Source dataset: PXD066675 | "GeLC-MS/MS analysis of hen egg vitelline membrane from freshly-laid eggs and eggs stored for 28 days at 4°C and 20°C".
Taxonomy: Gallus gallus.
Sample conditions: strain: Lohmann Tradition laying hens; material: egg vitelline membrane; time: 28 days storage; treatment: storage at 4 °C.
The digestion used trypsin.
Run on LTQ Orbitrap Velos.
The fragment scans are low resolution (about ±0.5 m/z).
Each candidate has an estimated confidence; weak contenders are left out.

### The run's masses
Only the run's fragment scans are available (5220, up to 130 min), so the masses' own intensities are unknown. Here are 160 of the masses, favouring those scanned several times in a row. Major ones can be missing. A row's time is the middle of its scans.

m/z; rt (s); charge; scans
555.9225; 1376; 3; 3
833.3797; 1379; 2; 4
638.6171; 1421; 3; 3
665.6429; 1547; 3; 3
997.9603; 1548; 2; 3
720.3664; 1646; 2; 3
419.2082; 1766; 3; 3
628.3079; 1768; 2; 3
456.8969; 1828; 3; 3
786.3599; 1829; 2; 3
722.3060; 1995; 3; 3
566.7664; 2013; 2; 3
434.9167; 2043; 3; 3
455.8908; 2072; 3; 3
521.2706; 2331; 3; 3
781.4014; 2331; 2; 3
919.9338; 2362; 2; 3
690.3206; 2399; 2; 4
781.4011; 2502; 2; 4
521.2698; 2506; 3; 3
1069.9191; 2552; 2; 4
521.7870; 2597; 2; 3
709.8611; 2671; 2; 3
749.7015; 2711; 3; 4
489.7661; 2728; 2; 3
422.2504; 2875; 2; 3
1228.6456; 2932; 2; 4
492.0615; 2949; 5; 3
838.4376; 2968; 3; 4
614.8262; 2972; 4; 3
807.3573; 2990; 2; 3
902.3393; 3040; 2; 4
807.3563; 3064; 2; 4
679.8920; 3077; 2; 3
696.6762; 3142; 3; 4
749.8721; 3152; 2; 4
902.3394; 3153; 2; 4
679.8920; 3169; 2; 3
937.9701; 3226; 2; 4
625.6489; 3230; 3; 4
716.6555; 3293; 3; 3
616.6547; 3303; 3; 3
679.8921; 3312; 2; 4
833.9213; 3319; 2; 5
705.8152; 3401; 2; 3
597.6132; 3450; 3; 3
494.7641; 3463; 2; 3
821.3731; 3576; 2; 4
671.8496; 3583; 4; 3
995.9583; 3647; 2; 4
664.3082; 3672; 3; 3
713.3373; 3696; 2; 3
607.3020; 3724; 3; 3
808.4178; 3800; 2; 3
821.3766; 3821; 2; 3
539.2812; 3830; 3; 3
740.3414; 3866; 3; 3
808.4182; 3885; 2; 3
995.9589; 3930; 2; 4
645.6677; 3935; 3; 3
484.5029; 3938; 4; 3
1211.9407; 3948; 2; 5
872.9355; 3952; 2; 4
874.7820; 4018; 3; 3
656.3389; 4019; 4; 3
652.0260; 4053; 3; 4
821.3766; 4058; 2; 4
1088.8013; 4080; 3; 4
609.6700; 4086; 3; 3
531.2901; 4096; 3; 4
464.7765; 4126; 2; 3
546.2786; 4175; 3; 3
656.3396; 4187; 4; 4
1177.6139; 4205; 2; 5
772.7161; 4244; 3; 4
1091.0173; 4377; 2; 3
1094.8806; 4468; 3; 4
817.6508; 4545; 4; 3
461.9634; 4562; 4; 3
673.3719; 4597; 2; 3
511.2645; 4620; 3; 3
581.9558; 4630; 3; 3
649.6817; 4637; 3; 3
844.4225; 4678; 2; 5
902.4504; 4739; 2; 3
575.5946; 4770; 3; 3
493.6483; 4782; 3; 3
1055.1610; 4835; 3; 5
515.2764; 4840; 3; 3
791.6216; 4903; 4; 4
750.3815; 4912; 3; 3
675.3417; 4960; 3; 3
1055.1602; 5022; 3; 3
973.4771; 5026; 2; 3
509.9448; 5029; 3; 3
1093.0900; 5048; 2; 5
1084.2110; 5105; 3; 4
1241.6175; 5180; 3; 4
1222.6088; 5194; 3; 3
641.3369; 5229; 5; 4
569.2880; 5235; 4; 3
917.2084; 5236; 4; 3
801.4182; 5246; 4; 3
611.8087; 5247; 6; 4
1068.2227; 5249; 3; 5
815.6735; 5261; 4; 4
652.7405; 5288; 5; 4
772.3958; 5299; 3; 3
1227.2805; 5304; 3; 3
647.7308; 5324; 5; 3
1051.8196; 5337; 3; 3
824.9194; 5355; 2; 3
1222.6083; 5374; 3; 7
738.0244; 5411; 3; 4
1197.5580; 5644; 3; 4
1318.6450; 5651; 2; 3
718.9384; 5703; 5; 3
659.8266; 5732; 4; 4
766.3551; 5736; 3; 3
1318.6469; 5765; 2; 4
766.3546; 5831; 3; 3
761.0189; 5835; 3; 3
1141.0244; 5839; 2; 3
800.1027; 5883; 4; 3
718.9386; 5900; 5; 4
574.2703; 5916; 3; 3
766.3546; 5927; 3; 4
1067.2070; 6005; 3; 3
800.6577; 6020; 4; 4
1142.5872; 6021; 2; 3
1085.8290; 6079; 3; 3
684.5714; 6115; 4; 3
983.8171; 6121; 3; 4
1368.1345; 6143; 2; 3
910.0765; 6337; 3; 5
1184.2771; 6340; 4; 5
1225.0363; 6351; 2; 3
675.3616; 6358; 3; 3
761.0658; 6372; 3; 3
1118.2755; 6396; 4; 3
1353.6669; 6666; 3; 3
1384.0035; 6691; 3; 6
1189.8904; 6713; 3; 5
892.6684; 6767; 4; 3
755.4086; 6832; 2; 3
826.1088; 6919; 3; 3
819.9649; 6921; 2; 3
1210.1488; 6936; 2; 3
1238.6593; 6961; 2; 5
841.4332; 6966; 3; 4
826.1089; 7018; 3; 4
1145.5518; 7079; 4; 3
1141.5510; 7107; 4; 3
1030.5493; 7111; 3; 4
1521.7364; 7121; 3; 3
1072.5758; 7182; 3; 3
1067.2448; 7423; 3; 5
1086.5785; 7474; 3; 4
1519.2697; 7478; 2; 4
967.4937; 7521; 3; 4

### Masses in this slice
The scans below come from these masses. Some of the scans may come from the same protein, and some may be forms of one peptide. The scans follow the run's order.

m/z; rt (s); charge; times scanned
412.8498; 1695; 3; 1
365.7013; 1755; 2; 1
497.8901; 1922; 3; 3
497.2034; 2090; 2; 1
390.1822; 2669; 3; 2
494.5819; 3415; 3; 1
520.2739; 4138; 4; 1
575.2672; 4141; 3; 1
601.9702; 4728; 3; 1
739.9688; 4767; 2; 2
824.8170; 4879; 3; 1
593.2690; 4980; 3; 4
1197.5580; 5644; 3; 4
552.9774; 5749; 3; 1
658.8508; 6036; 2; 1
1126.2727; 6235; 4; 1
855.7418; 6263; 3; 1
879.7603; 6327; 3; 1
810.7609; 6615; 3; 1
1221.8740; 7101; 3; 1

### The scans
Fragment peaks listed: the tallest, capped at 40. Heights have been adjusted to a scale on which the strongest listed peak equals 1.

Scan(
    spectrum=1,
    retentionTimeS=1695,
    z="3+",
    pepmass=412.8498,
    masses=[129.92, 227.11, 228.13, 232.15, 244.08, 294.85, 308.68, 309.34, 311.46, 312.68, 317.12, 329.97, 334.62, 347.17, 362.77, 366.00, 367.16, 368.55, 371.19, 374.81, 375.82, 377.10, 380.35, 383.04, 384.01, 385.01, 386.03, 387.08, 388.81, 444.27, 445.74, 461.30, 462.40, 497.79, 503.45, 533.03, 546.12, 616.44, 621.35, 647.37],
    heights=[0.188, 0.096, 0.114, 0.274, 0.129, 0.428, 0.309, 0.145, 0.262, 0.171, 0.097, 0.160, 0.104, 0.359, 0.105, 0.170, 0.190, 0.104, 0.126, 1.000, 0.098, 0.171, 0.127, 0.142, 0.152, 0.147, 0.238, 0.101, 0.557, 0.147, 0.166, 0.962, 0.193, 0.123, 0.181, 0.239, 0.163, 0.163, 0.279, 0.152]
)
Assigned peaks: {"y2+": 232.15, "y3+": 347.17, "y4+": 461.30, "y5+": 621.35, "y5++": 311.46, "b2+": 244.08, "b4+": 616.44, "b4++": 308.68, "b5++": 388.81, "b6++": 445.74, "b7++": 503.45, "y4+ isotope": 462.40}
Top candidate: SRWWC[+57.0215]NDGR, probability 98%
Source protein: Lysozyme C (LYZ, P00698)

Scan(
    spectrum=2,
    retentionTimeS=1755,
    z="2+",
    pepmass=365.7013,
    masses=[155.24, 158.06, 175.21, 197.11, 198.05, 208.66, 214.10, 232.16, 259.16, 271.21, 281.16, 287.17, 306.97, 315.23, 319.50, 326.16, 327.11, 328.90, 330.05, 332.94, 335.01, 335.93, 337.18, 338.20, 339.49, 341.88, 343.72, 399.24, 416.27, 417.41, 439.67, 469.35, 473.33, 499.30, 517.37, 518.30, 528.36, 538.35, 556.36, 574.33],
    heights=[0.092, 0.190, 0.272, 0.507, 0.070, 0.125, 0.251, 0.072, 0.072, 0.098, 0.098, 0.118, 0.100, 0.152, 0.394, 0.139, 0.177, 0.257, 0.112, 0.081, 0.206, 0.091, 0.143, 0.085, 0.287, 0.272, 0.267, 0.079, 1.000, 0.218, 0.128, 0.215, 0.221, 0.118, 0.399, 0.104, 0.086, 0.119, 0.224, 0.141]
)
Assigned peaks: {"y1+": 175.21, "y4+": 416.27, "y4++": 208.66, "y5+": 517.37, "y5++": 259.16, "b2+": 214.10, "b3+": 315.23, "b5+": 469.35, "b6+": 556.36, "y4-NH3+": 399.24, "y5-H2O+": 499.30, "b2-NH3+": 197.11, "b6-H2O+": 538.35, "a3+": 287.17, "y4+ isotope": 417.41, "y5+ isotope": 518.30}
Top candidate: GRTPGSR, probability 99%
Source protein: Lysozyme C (LYZ, P00698)

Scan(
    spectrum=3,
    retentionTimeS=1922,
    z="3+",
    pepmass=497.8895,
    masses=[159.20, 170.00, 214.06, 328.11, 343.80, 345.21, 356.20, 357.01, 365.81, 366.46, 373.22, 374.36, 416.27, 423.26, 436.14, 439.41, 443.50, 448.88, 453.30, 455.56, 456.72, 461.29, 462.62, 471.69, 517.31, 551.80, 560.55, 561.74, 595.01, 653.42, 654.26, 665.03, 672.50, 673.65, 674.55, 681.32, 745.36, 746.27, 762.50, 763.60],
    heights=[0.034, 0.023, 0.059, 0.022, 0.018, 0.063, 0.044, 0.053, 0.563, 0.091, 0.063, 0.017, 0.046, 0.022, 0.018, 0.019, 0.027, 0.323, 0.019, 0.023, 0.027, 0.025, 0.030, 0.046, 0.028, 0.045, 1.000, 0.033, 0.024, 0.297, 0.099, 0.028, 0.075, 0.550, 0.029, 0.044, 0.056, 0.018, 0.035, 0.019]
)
Assigned peaks: {"y4+": 416.27, "y5+": 517.31, "y7++": 365.81, "y8++": 423.26, "y10++": 560.55, "y11++": 653.42, "b2+": 373.22, "b5-NH3+": 745.36, "a2+": 345.21, "b2+ isotope": 374.36, "b5-NH3+ isotope": 746.27}
Top candidate: WWC[+57.0215]NDGRTPGSR, probability 99%
Source protein: Lysozyme C (LYZ, P00698)

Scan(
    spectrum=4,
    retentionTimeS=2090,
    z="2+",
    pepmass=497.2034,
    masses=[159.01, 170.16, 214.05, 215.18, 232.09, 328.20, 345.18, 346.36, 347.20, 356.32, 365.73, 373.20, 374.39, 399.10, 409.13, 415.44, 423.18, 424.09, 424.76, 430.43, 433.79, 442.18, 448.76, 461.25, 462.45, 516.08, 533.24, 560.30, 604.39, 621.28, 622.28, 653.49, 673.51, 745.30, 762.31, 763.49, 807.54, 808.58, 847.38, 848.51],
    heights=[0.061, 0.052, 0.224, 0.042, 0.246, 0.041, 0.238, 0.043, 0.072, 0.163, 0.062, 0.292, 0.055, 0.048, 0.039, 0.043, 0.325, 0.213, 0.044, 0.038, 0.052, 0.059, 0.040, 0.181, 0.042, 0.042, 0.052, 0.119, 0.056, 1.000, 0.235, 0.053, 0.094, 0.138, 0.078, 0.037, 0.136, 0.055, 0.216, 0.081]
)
Relative to scan 1, the neutral mass is about 243.14 Da lighter. Recurring here: scan 1's y2+, y3+, y4+ and y5+. Shifted by that mass: that scan's b4+ to 373.20 (b2+ here).
Assigned peaks: {"y2+": 232.09, "y3+": 347.20, "y4+": 461.25, "y5+": 621.28, "y6+": 807.54, "b2+": 373.20, "b3+": 533.24, "b5+": 762.31, "b5-NH3+": 745.30, "a2+": 345.18, "b2+ isotope": 374.39, "y4+ isotope": 462.45, "y5+ isotope": 622.28, "b5+ isotope": 763.49, "y6+ isotope": 808.58}
Top candidate: WWC[+57.0215]NDGR, probability 99%
Source protein: Lysozyme C (LYZ, P00698)

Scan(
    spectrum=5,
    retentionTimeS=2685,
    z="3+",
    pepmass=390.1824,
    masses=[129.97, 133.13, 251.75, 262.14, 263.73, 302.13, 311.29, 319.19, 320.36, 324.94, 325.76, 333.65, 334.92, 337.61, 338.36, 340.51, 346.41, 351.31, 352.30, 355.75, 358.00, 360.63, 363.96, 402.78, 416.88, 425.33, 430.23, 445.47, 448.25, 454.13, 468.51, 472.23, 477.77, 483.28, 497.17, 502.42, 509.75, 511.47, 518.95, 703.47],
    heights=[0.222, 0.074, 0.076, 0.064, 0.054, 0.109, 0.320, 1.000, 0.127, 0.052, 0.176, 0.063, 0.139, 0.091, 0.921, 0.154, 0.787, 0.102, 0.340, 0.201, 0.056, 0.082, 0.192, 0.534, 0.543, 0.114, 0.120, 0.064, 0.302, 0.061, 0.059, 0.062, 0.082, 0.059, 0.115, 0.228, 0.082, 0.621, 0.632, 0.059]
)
Assigned peaks: none made
Top candidate: unidentified

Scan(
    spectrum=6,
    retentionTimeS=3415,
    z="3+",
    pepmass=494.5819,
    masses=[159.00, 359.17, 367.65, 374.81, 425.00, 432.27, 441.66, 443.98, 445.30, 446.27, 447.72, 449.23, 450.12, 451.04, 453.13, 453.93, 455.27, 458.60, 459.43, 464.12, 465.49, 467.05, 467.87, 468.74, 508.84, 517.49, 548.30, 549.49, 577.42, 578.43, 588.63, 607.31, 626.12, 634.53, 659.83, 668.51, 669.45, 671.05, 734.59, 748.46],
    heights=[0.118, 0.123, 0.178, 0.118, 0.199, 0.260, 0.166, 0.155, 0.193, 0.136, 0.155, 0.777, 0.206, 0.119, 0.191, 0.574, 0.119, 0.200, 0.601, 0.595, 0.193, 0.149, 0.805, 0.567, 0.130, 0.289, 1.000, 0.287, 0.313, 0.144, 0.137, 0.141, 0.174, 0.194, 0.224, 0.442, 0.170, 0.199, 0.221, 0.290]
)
Assigned peaks: {"y4+": 449.23, "y5+": 548.30, "y6+": 734.59, "y6++": 367.65, "y7++": 425.00, "b4+": 464.12, "b5+": 577.42, "b6+": 634.53, "b7+": 748.46, "b7++": 374.81, "b8++": 467.87, "b9++": 517.49, "b12++": 668.51, "y4-NH3+": 432.27, "imm W": 159.00, "y4+ isotope": 450.12, "y5+ isotope": 549.49, "b5+ isotope": 578.43}
Top candidate: RGYSLGNWVC[+57.0215]AAK, probability 99%
Source protein: Lysozyme C (LYZ, P00698)

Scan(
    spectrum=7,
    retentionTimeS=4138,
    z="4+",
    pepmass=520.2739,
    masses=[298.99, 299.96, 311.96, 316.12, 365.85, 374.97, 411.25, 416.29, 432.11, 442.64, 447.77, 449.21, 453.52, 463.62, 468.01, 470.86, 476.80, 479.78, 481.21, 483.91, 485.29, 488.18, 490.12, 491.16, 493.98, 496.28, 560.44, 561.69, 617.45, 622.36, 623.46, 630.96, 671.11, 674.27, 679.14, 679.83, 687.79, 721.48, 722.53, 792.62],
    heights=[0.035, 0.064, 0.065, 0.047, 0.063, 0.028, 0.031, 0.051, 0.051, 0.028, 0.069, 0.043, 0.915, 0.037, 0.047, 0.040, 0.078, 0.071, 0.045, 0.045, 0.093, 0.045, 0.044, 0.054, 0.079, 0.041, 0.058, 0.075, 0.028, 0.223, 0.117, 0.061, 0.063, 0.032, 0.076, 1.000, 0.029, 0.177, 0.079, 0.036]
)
Assigned peaks: {"y4+": 496.28, "y12++": 679.83, "y12+++": 453.52, "b5+": 622.36, "b6+": 721.48, "b5+ isotope": 623.46, "b6+ isotope": 722.53}
Top candidate: LPWPQVPGVM[+15.9949]HPLNPSHR, probability 90%
Source protein: a variant or close relative of Ovocalyxin-32 (Q90YI1)

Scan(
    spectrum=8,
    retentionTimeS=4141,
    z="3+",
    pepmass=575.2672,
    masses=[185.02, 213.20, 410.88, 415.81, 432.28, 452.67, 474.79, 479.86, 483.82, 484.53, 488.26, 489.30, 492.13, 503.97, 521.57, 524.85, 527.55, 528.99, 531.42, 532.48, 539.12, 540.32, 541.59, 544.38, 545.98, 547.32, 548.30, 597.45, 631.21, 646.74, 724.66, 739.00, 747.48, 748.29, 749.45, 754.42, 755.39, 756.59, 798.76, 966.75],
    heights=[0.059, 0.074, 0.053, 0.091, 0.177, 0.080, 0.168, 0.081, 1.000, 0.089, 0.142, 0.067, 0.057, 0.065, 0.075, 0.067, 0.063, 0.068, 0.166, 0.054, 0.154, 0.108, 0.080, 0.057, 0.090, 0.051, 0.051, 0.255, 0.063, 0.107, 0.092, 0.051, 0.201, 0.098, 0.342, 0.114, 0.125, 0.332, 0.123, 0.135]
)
Assigned peaks: {"y3+": 432.28, "y4+": 531.42, "y5+": 749.45, "y6++": 410.88, "y8++": 541.59, "y13++": 756.59, "b2+": 213.20, "b9++": 452.67, "b10++": 488.26, "b11++": 597.45, "y13-H2O++": 747.48, "y4+ isotope": 532.48}
Top candidate: IVSDGNGM[+15.9949]NAW[+31.9898]VAWR, probability 40%; else something else, probability 60%
Source protein: Lysozyme C (LYZ, P00698), if the peptide is right

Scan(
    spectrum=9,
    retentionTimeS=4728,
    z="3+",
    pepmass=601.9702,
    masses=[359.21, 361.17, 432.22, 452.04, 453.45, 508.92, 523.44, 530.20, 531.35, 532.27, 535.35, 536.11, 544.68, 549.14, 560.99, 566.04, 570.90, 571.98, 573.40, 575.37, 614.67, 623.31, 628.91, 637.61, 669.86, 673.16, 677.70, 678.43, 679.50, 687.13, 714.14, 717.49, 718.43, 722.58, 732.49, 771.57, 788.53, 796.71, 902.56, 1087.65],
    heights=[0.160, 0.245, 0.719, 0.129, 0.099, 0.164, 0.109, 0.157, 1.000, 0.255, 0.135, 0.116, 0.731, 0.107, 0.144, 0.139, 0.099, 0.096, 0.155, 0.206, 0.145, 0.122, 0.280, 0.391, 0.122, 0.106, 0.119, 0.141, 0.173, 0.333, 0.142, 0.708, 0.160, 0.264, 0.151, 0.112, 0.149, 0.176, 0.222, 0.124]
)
Assigned peaks: {"y2+": 361.17, "y3+": 432.22, "y4+": 531.35, "y5+": 717.49, "y5++": 359.21, "y6+": 788.53, "y13++": 732.49, "b10++": 508.92, "b11+": 1087.65, "b11++": 544.68, "b12++": 637.61, "b13++": 687.13, "b14++": 722.58, "b11-H2O++": 535.35, "b9++ or y7++": 452.04, "y7+ or b9+": 902.56, "y4+ isotope": 532.27, "y5+ isotope": 718.43}
Top candidate: KIVSDGNGMNAWVAWR, probability 99%
Source protein: Lysozyme C (LYZ, P00698)

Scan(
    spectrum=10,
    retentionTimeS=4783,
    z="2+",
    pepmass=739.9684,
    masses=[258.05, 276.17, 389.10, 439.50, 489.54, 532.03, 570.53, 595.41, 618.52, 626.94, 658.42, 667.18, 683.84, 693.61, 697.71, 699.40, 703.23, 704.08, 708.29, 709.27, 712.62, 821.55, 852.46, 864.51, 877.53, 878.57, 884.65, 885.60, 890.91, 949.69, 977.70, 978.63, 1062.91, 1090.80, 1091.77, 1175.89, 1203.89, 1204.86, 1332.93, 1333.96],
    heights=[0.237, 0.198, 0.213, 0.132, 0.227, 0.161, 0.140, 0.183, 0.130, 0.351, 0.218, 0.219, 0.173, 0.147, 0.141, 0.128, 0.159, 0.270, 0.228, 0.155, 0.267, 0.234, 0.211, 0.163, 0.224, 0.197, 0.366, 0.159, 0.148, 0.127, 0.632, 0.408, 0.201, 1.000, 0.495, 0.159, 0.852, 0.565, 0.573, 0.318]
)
Assigned peaks: {"y2+": 276.17, "y3+": 389.10, "y6+": 658.42, "y8+": 884.65, "y10++": 570.53, "y11++": 626.94, "y12++": 683.84, "b4+": 439.50, "b5+": 595.41, "b7+": 821.55, "b9+": 977.70, "b9++": 489.54, "b10+": 1090.80, "b11+": 1203.89, "b12+": 1332.93, "b12++": 667.18, "y2-H2O+": 258.05, "a9+": 949.69, "y8+ isotope": 885.60, "b9+ isotope": 978.63, "b10+ isotope": 1091.77, "b11+ isotope": 1204.86, "b12+ isotope": 1333.96}
Top candidate: LLLVRPEGVLIEK, probability 99%
Source protein: Alpha-2-macroglobulin like 1 (A2ML1, A0A8V0ZQ48)

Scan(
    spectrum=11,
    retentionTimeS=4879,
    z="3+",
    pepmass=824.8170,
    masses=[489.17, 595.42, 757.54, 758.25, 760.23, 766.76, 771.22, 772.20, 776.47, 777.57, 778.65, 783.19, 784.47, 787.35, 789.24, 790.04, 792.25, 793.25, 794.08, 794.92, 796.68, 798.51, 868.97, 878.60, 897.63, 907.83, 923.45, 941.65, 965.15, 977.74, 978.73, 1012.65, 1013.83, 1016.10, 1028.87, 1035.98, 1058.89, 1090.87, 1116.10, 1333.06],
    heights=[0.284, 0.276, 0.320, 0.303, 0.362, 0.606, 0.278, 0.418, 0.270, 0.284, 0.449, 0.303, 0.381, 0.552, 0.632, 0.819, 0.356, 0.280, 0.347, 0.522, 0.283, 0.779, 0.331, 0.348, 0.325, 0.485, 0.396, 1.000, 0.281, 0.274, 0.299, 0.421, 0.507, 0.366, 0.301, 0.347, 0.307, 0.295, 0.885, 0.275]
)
Relative to scan 10, the neutral mass is about 993.51 Da heavier. Recurring here: that scan's b5+, b9+, b9++, b10+ and b12+.
Assigned peaks: {"y8+": 941.65, "y9+": 1012.65, "b5+": 595.42, "b9+": 977.74, "b9++": 489.17, "b10+": 1090.87, "b12+": 1333.06, "b14++": 766.76, "b18++": 978.73, "b21+++": 776.47, "b8+ or b16++": 878.60}
Top candidate: LLLVRPEGVLIEKAHSSILC[+57.0215]PK, probability 90%
Source protein: Alpha-2-macroglobulin like 1 (A2ML1, A0A8V0ZQ48)

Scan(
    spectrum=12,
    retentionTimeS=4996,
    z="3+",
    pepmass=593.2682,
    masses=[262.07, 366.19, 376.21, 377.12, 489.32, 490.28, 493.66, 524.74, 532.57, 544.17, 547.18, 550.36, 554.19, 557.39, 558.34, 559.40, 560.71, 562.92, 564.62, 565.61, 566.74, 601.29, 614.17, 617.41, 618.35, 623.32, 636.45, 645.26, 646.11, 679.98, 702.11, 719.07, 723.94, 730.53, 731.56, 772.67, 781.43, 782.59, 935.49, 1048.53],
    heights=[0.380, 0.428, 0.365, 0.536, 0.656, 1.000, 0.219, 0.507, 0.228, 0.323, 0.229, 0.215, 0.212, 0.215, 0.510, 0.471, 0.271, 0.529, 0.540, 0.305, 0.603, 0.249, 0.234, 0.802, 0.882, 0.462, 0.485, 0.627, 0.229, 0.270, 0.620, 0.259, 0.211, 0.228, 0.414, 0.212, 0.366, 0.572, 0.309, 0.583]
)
Assigned peaks: {"y2+": 262.07, "y3+": 376.21, "y4+": 489.32, "y5+": 617.41, "y6+": 730.53, "y9++": 532.57, "b9+": 935.49, "b10+": 1048.53, "b10++": 524.74, "b12++": 645.26, "b13++": 702.11, "b12-H2O++": 636.45}
Top candidate: NTDGSTDYGILQINSR plus an aluminium ion in place of three protons (+23.958 Da), site not determined, probability 90%
Source protein: Lysozyme C (LYZ, P00698)

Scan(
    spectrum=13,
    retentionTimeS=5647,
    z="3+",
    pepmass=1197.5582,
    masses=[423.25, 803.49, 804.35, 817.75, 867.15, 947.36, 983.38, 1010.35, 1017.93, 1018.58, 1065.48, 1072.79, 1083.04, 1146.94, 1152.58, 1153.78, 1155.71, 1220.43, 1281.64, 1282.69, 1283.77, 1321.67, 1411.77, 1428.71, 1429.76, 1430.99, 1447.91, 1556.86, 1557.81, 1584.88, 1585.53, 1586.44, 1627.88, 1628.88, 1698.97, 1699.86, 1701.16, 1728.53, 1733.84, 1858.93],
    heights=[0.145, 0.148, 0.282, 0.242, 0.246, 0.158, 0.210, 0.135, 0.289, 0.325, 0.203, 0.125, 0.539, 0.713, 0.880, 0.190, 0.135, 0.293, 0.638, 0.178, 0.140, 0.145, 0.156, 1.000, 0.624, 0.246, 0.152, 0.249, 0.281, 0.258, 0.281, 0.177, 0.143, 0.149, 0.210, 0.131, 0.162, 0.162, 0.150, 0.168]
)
Assigned peaks: {"y9+": 1065.48, "y10+": 1152.58, "y11+": 1281.64, "y12+": 1428.71, "y13+": 1556.86, "y14+": 1627.88, "y16+": 1858.93, "y18++": 1072.79, "y27++": 1584.88, "b4+": 423.25, "b14++": 817.75, "b15++": 867.15, "b16++": 947.36, "b18++": 1017.93, "b20++": 1155.71, "b21++": 1220.43, "y12-NH3+": 1411.77, "y7+ or y21-H2O+++": 804.35, "b20-H2O++ or b20-NH3++": 1146.94, "y15+ or y29++": 1698.97, "y10+ isotope": 1153.78, "y11+ isotope": 1282.69, "y12+ isotope": 1429.76, "y14+ isotope": 1628.88}
Top candidate: HGLDNYRGYSLGNWVC[+57.0215]AAKFESNFNTQATNR, probability 90%
Source protein: Lysozyme C (LYZ, P00698)

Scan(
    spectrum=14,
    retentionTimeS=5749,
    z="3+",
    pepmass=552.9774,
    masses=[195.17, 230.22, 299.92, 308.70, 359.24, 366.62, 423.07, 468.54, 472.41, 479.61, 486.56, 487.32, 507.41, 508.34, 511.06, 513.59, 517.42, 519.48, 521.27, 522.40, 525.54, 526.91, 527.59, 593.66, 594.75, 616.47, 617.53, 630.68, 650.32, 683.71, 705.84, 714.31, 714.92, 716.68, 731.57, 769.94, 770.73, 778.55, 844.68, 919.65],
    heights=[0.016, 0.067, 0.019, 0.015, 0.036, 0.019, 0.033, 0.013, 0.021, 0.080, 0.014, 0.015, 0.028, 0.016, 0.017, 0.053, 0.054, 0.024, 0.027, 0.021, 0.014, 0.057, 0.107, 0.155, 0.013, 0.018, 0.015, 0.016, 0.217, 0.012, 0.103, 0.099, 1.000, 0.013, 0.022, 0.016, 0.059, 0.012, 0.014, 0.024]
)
Assigned peaks: {"y6+": 731.57, "y7++": 423.07, "y8++": 479.61, "y10++": 593.66, "y13+++": 519.48, "b2+": 230.22, "b4+": 472.41, "b9++": 521.27, "y11++ or b11++": 650.32, "y12-H2O++ or y12-NH3++": 705.84, "y12++ or y6-NH3+": 714.31}
Top candidate: TQELLDILDEKAIR, probability 99%
Source protein: Alpha-2-macroglobulin like 1 (A2ML1, A0A8V0ZQ48)

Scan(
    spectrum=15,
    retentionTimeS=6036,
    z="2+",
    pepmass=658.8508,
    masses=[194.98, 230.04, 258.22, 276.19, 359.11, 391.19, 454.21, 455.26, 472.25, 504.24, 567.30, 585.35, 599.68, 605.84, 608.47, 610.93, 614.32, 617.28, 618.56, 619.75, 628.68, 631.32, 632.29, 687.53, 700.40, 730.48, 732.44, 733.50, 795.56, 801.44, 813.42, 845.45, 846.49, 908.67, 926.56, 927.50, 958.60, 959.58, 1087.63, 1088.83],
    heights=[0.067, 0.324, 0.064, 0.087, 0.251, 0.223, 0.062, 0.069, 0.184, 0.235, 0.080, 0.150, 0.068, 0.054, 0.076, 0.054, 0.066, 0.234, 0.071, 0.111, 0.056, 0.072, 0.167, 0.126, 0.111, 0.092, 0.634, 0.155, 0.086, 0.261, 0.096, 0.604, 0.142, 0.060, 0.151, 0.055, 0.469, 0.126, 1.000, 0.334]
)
Relative to scan 14, the neutral mass is about 340.22 Da lighter. The peaks in common include that scan's b2+ and b4+. Shifted by that mass: scan 14's y6+ to 391.19 (y3+ here).
Assigned peaks: {"y2+": 276.19, "y3+": 391.19, "y4+": 504.24, "y5+": 617.28, "y6+": 732.44, "y7+": 845.45, "y8+": 958.60, "y9+": 1087.63, "y10++": 608.47, "b2+": 230.04, "b3+": 359.11, "b4+": 472.25, "b5+": 585.35, "b6+": 700.40, "b7+": 813.42, "b8+": 926.56, "y2-H2O+": 258.22, "b4-H2O+": 454.21, "b4-NH3+": 455.26, "b5-H2O+": 567.30, "b7-H2O+": 795.56, "b8-H2O+": 908.67, "y6+ isotope": 733.50, "y7+ isotope": 846.49, "b8+ isotope": 927.50, "y8+ isotope": 959.58}
Top candidate: TQELLDILDEK, probability 99%
Source protein: Alpha-2-macroglobulin like 1 (A2ML1, A0A8V0ZQ48)

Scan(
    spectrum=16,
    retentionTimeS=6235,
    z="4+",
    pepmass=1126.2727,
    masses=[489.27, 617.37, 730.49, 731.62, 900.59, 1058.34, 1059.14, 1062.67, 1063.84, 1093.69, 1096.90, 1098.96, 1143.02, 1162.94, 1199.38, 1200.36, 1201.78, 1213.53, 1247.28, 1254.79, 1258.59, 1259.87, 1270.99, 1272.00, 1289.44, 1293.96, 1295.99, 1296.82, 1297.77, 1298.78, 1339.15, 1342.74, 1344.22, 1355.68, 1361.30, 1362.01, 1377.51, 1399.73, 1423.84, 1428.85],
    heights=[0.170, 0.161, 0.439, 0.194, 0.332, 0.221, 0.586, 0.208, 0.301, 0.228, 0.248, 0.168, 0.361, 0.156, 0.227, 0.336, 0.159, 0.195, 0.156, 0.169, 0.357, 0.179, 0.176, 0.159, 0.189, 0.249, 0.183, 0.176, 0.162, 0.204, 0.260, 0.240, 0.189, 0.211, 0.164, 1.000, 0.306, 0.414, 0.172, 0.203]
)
Assigned peaks: {"y4+": 489.27, "y5+": 617.37, "y6+": 730.49, "y8+": 900.59, "y9+": 1063.84, "y13+": 1423.84, "y20++": 1098.96, "y21++": 1162.94, "y22++": 1213.53, "b32+++": 1201.78, "b34+++": 1258.59, "y6+ isotope": 731.62}
Top candidate: GYSLGNW[+31.9898]VC[+57.0215]AAKFESNFNTQATNRNTDGSTDYGILQINSR, probability 30%; else something else, probability 70%
Source protein: Lysozyme C (LYZ, P00698), if the peptide is right

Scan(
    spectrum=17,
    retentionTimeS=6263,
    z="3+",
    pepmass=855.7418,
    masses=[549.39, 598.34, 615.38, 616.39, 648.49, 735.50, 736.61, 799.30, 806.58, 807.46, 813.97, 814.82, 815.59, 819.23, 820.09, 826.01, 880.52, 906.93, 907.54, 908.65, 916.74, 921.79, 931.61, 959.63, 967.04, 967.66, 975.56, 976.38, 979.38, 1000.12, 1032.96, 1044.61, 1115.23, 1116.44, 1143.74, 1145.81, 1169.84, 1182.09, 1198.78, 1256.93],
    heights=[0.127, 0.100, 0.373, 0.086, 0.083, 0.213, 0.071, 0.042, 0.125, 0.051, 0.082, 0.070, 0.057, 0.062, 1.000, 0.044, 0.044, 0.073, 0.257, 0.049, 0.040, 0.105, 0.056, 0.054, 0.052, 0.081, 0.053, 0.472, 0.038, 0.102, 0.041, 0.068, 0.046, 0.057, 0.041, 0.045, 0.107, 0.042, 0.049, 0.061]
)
Assigned peaks: none made
Top candidate: no peptide assigned

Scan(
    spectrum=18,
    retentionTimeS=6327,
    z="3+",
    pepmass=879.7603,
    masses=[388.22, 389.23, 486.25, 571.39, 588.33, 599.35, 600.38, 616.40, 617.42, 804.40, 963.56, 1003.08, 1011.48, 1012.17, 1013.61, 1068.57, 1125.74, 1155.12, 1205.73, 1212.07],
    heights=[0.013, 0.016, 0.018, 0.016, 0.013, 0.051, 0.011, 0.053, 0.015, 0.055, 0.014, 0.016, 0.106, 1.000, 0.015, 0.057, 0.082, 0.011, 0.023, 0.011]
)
Assigned peaks: {"y19++": 1012.17, "y20++": 1068.57, "y21++": 1125.74, "y22++": 1205.73}
Top candidate: NLC[+57.0215]NIPC[+57.0215]SALLSSDITASVN[+0.9840]C[+57.0215]AKK, probability 65%; else something else, probability 35%
Source protein: Lysozyme C (LYZ, P00698), if the peptide is right

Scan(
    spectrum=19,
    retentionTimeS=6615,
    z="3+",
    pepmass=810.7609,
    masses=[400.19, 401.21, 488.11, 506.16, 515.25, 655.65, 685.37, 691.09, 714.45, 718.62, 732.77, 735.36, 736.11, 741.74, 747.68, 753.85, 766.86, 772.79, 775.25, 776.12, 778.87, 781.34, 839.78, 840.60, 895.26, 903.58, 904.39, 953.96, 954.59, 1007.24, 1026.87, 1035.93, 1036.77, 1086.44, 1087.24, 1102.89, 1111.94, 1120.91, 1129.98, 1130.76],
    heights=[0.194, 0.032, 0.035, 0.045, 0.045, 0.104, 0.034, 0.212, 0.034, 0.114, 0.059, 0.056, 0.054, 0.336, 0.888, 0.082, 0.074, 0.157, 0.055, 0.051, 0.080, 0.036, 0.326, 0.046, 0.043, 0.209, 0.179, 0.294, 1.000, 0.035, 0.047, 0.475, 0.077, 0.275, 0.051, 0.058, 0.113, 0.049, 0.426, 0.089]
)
Assigned peaks: {"y3+": 400.19, "y4+": 515.25, "y6+": 714.45, "y11++": 655.65, "y12++": 691.09, "y13++": 747.68, "y15++": 839.78, "y16++": 903.58, "y17++": 953.96, "y18++": 1035.93, "y19++": 1086.44, "y20++": 1129.98, "b14++": 766.86, "b5-H2O+": 506.16, "b7-H2O+": 735.36, "y3+ isotope": 401.21}
Top candidate: ATSTYTQALLAYTFALAKDPQR, probability 99%
Source protein: Alpha-2-macroglobulin like 1 (A2ML1, A0A8V0ZQ48)

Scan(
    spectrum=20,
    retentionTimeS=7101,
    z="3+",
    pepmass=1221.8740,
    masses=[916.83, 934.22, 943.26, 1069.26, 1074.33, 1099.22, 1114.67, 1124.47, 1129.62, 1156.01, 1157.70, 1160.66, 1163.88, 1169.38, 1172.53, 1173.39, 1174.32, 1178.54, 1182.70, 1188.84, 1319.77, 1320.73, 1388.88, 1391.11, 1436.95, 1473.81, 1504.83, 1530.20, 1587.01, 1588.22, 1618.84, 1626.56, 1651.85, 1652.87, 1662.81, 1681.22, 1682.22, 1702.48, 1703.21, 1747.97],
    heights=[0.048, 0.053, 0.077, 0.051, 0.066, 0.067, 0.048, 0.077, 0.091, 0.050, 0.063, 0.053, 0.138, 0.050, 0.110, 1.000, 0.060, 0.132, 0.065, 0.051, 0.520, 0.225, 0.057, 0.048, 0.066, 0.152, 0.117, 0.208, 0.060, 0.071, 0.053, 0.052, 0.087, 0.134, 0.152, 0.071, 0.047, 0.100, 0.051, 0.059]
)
Assigned peaks: {"y13+": 1504.83, "y18++": 1074.33, "y20++": 1173.39, "y27++": 1618.84, "b11+": 1172.53, "b12+": 1319.77, "b17++": 943.26, "b29++": 1651.85, "b30++": 1702.48, "b31+++": 1178.54, "b17-H2O++": 934.22, "b30-H2O+++": 1129.62, "a15+": 1652.87, "b12+ isotope": 1320.73}
Top candidate: AVGLSEDVTHYFPTYGFC[+57.0215]DSADDFHILDETEL, probability 90%
Source protein: Complement C8 gamma chain (C8G, A0A8V1AKH4)

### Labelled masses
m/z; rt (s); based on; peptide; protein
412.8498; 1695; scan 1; SRWWC[+57.0215]NDGR; LYZ
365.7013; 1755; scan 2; GRTPGSR; LYZ
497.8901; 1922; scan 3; WWC[+57.0215]NDGRTPGSR; LYZ
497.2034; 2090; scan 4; WWC[+57.0215]NDGR; LYZ
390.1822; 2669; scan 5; unknown; -
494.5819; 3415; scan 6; RGYSLGNWVC[+57.0215]AAK; LYZ
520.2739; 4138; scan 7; LPWPQVPGVM[+15.9949]HPLNPSHR; a variant or close relative of Ovocalyxin-32 (Q90YI1)
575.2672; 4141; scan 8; IVSDGNGM[+15.9949]NAW[+31.9898]VAWR (only a guess); LYZ, if the peptide is right
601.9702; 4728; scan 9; KIVSDGNGMNAWVAWR; LYZ
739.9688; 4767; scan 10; LLLVRPEGVLIEK; A2ML1
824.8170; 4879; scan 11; LLLVRPEGVLIEKAHSSILC[+57.0215]PK; A2ML1
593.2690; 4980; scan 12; NTDGSTDYGILQINSR with an aluminium ion in place of three protons (+23.958 Da); the site is not settled; LYZ
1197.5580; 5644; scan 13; HGLDNYRGYSLGNWVC[+57.0215]AAKFESNFNTQATNR; LYZ
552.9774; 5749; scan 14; TQELLDILDEKAIR; A2ML1
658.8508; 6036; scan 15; TQELLDILDEK; A2ML1
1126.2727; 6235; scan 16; GYSLGNW[+31.9898]VC[+57.0215]AAKFESNFNTQATNRNTDGSTDYGILQINSR (only a guess); LYZ, if the peptide is right
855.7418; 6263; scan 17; unknown; -
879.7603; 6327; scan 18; NLC[+57.0215]NIPC[+57.0215]SALLSSDITASVN[+0.9840]C[+57.0215]AKK (uncertain); LYZ, if the peptide is right
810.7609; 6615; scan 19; ATSTYTQALLAYTFALAKDPQR; A2ML1
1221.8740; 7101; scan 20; AVGLSEDVTHYFPTYGFC[+57.0215]DSADDFHILDETEL; C8G

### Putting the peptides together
- Scans 1, 2, 3, 4, 6, 9, 12 and 13: 8 peptides of Lysozyme C (LYZ, P00698). These scans cover residues 33-91 and 115-130 of its 147 residues. Scans 8, 16 and 18 may belong here too.
- Scans 10, 11, 14, 15 and 19: 5 peptides of Alpha-2-macroglobulin like 1 (A2ML1, A0A8V0ZQ48). These scans cover residues 474-495 and 706-741 of its 1028 residues.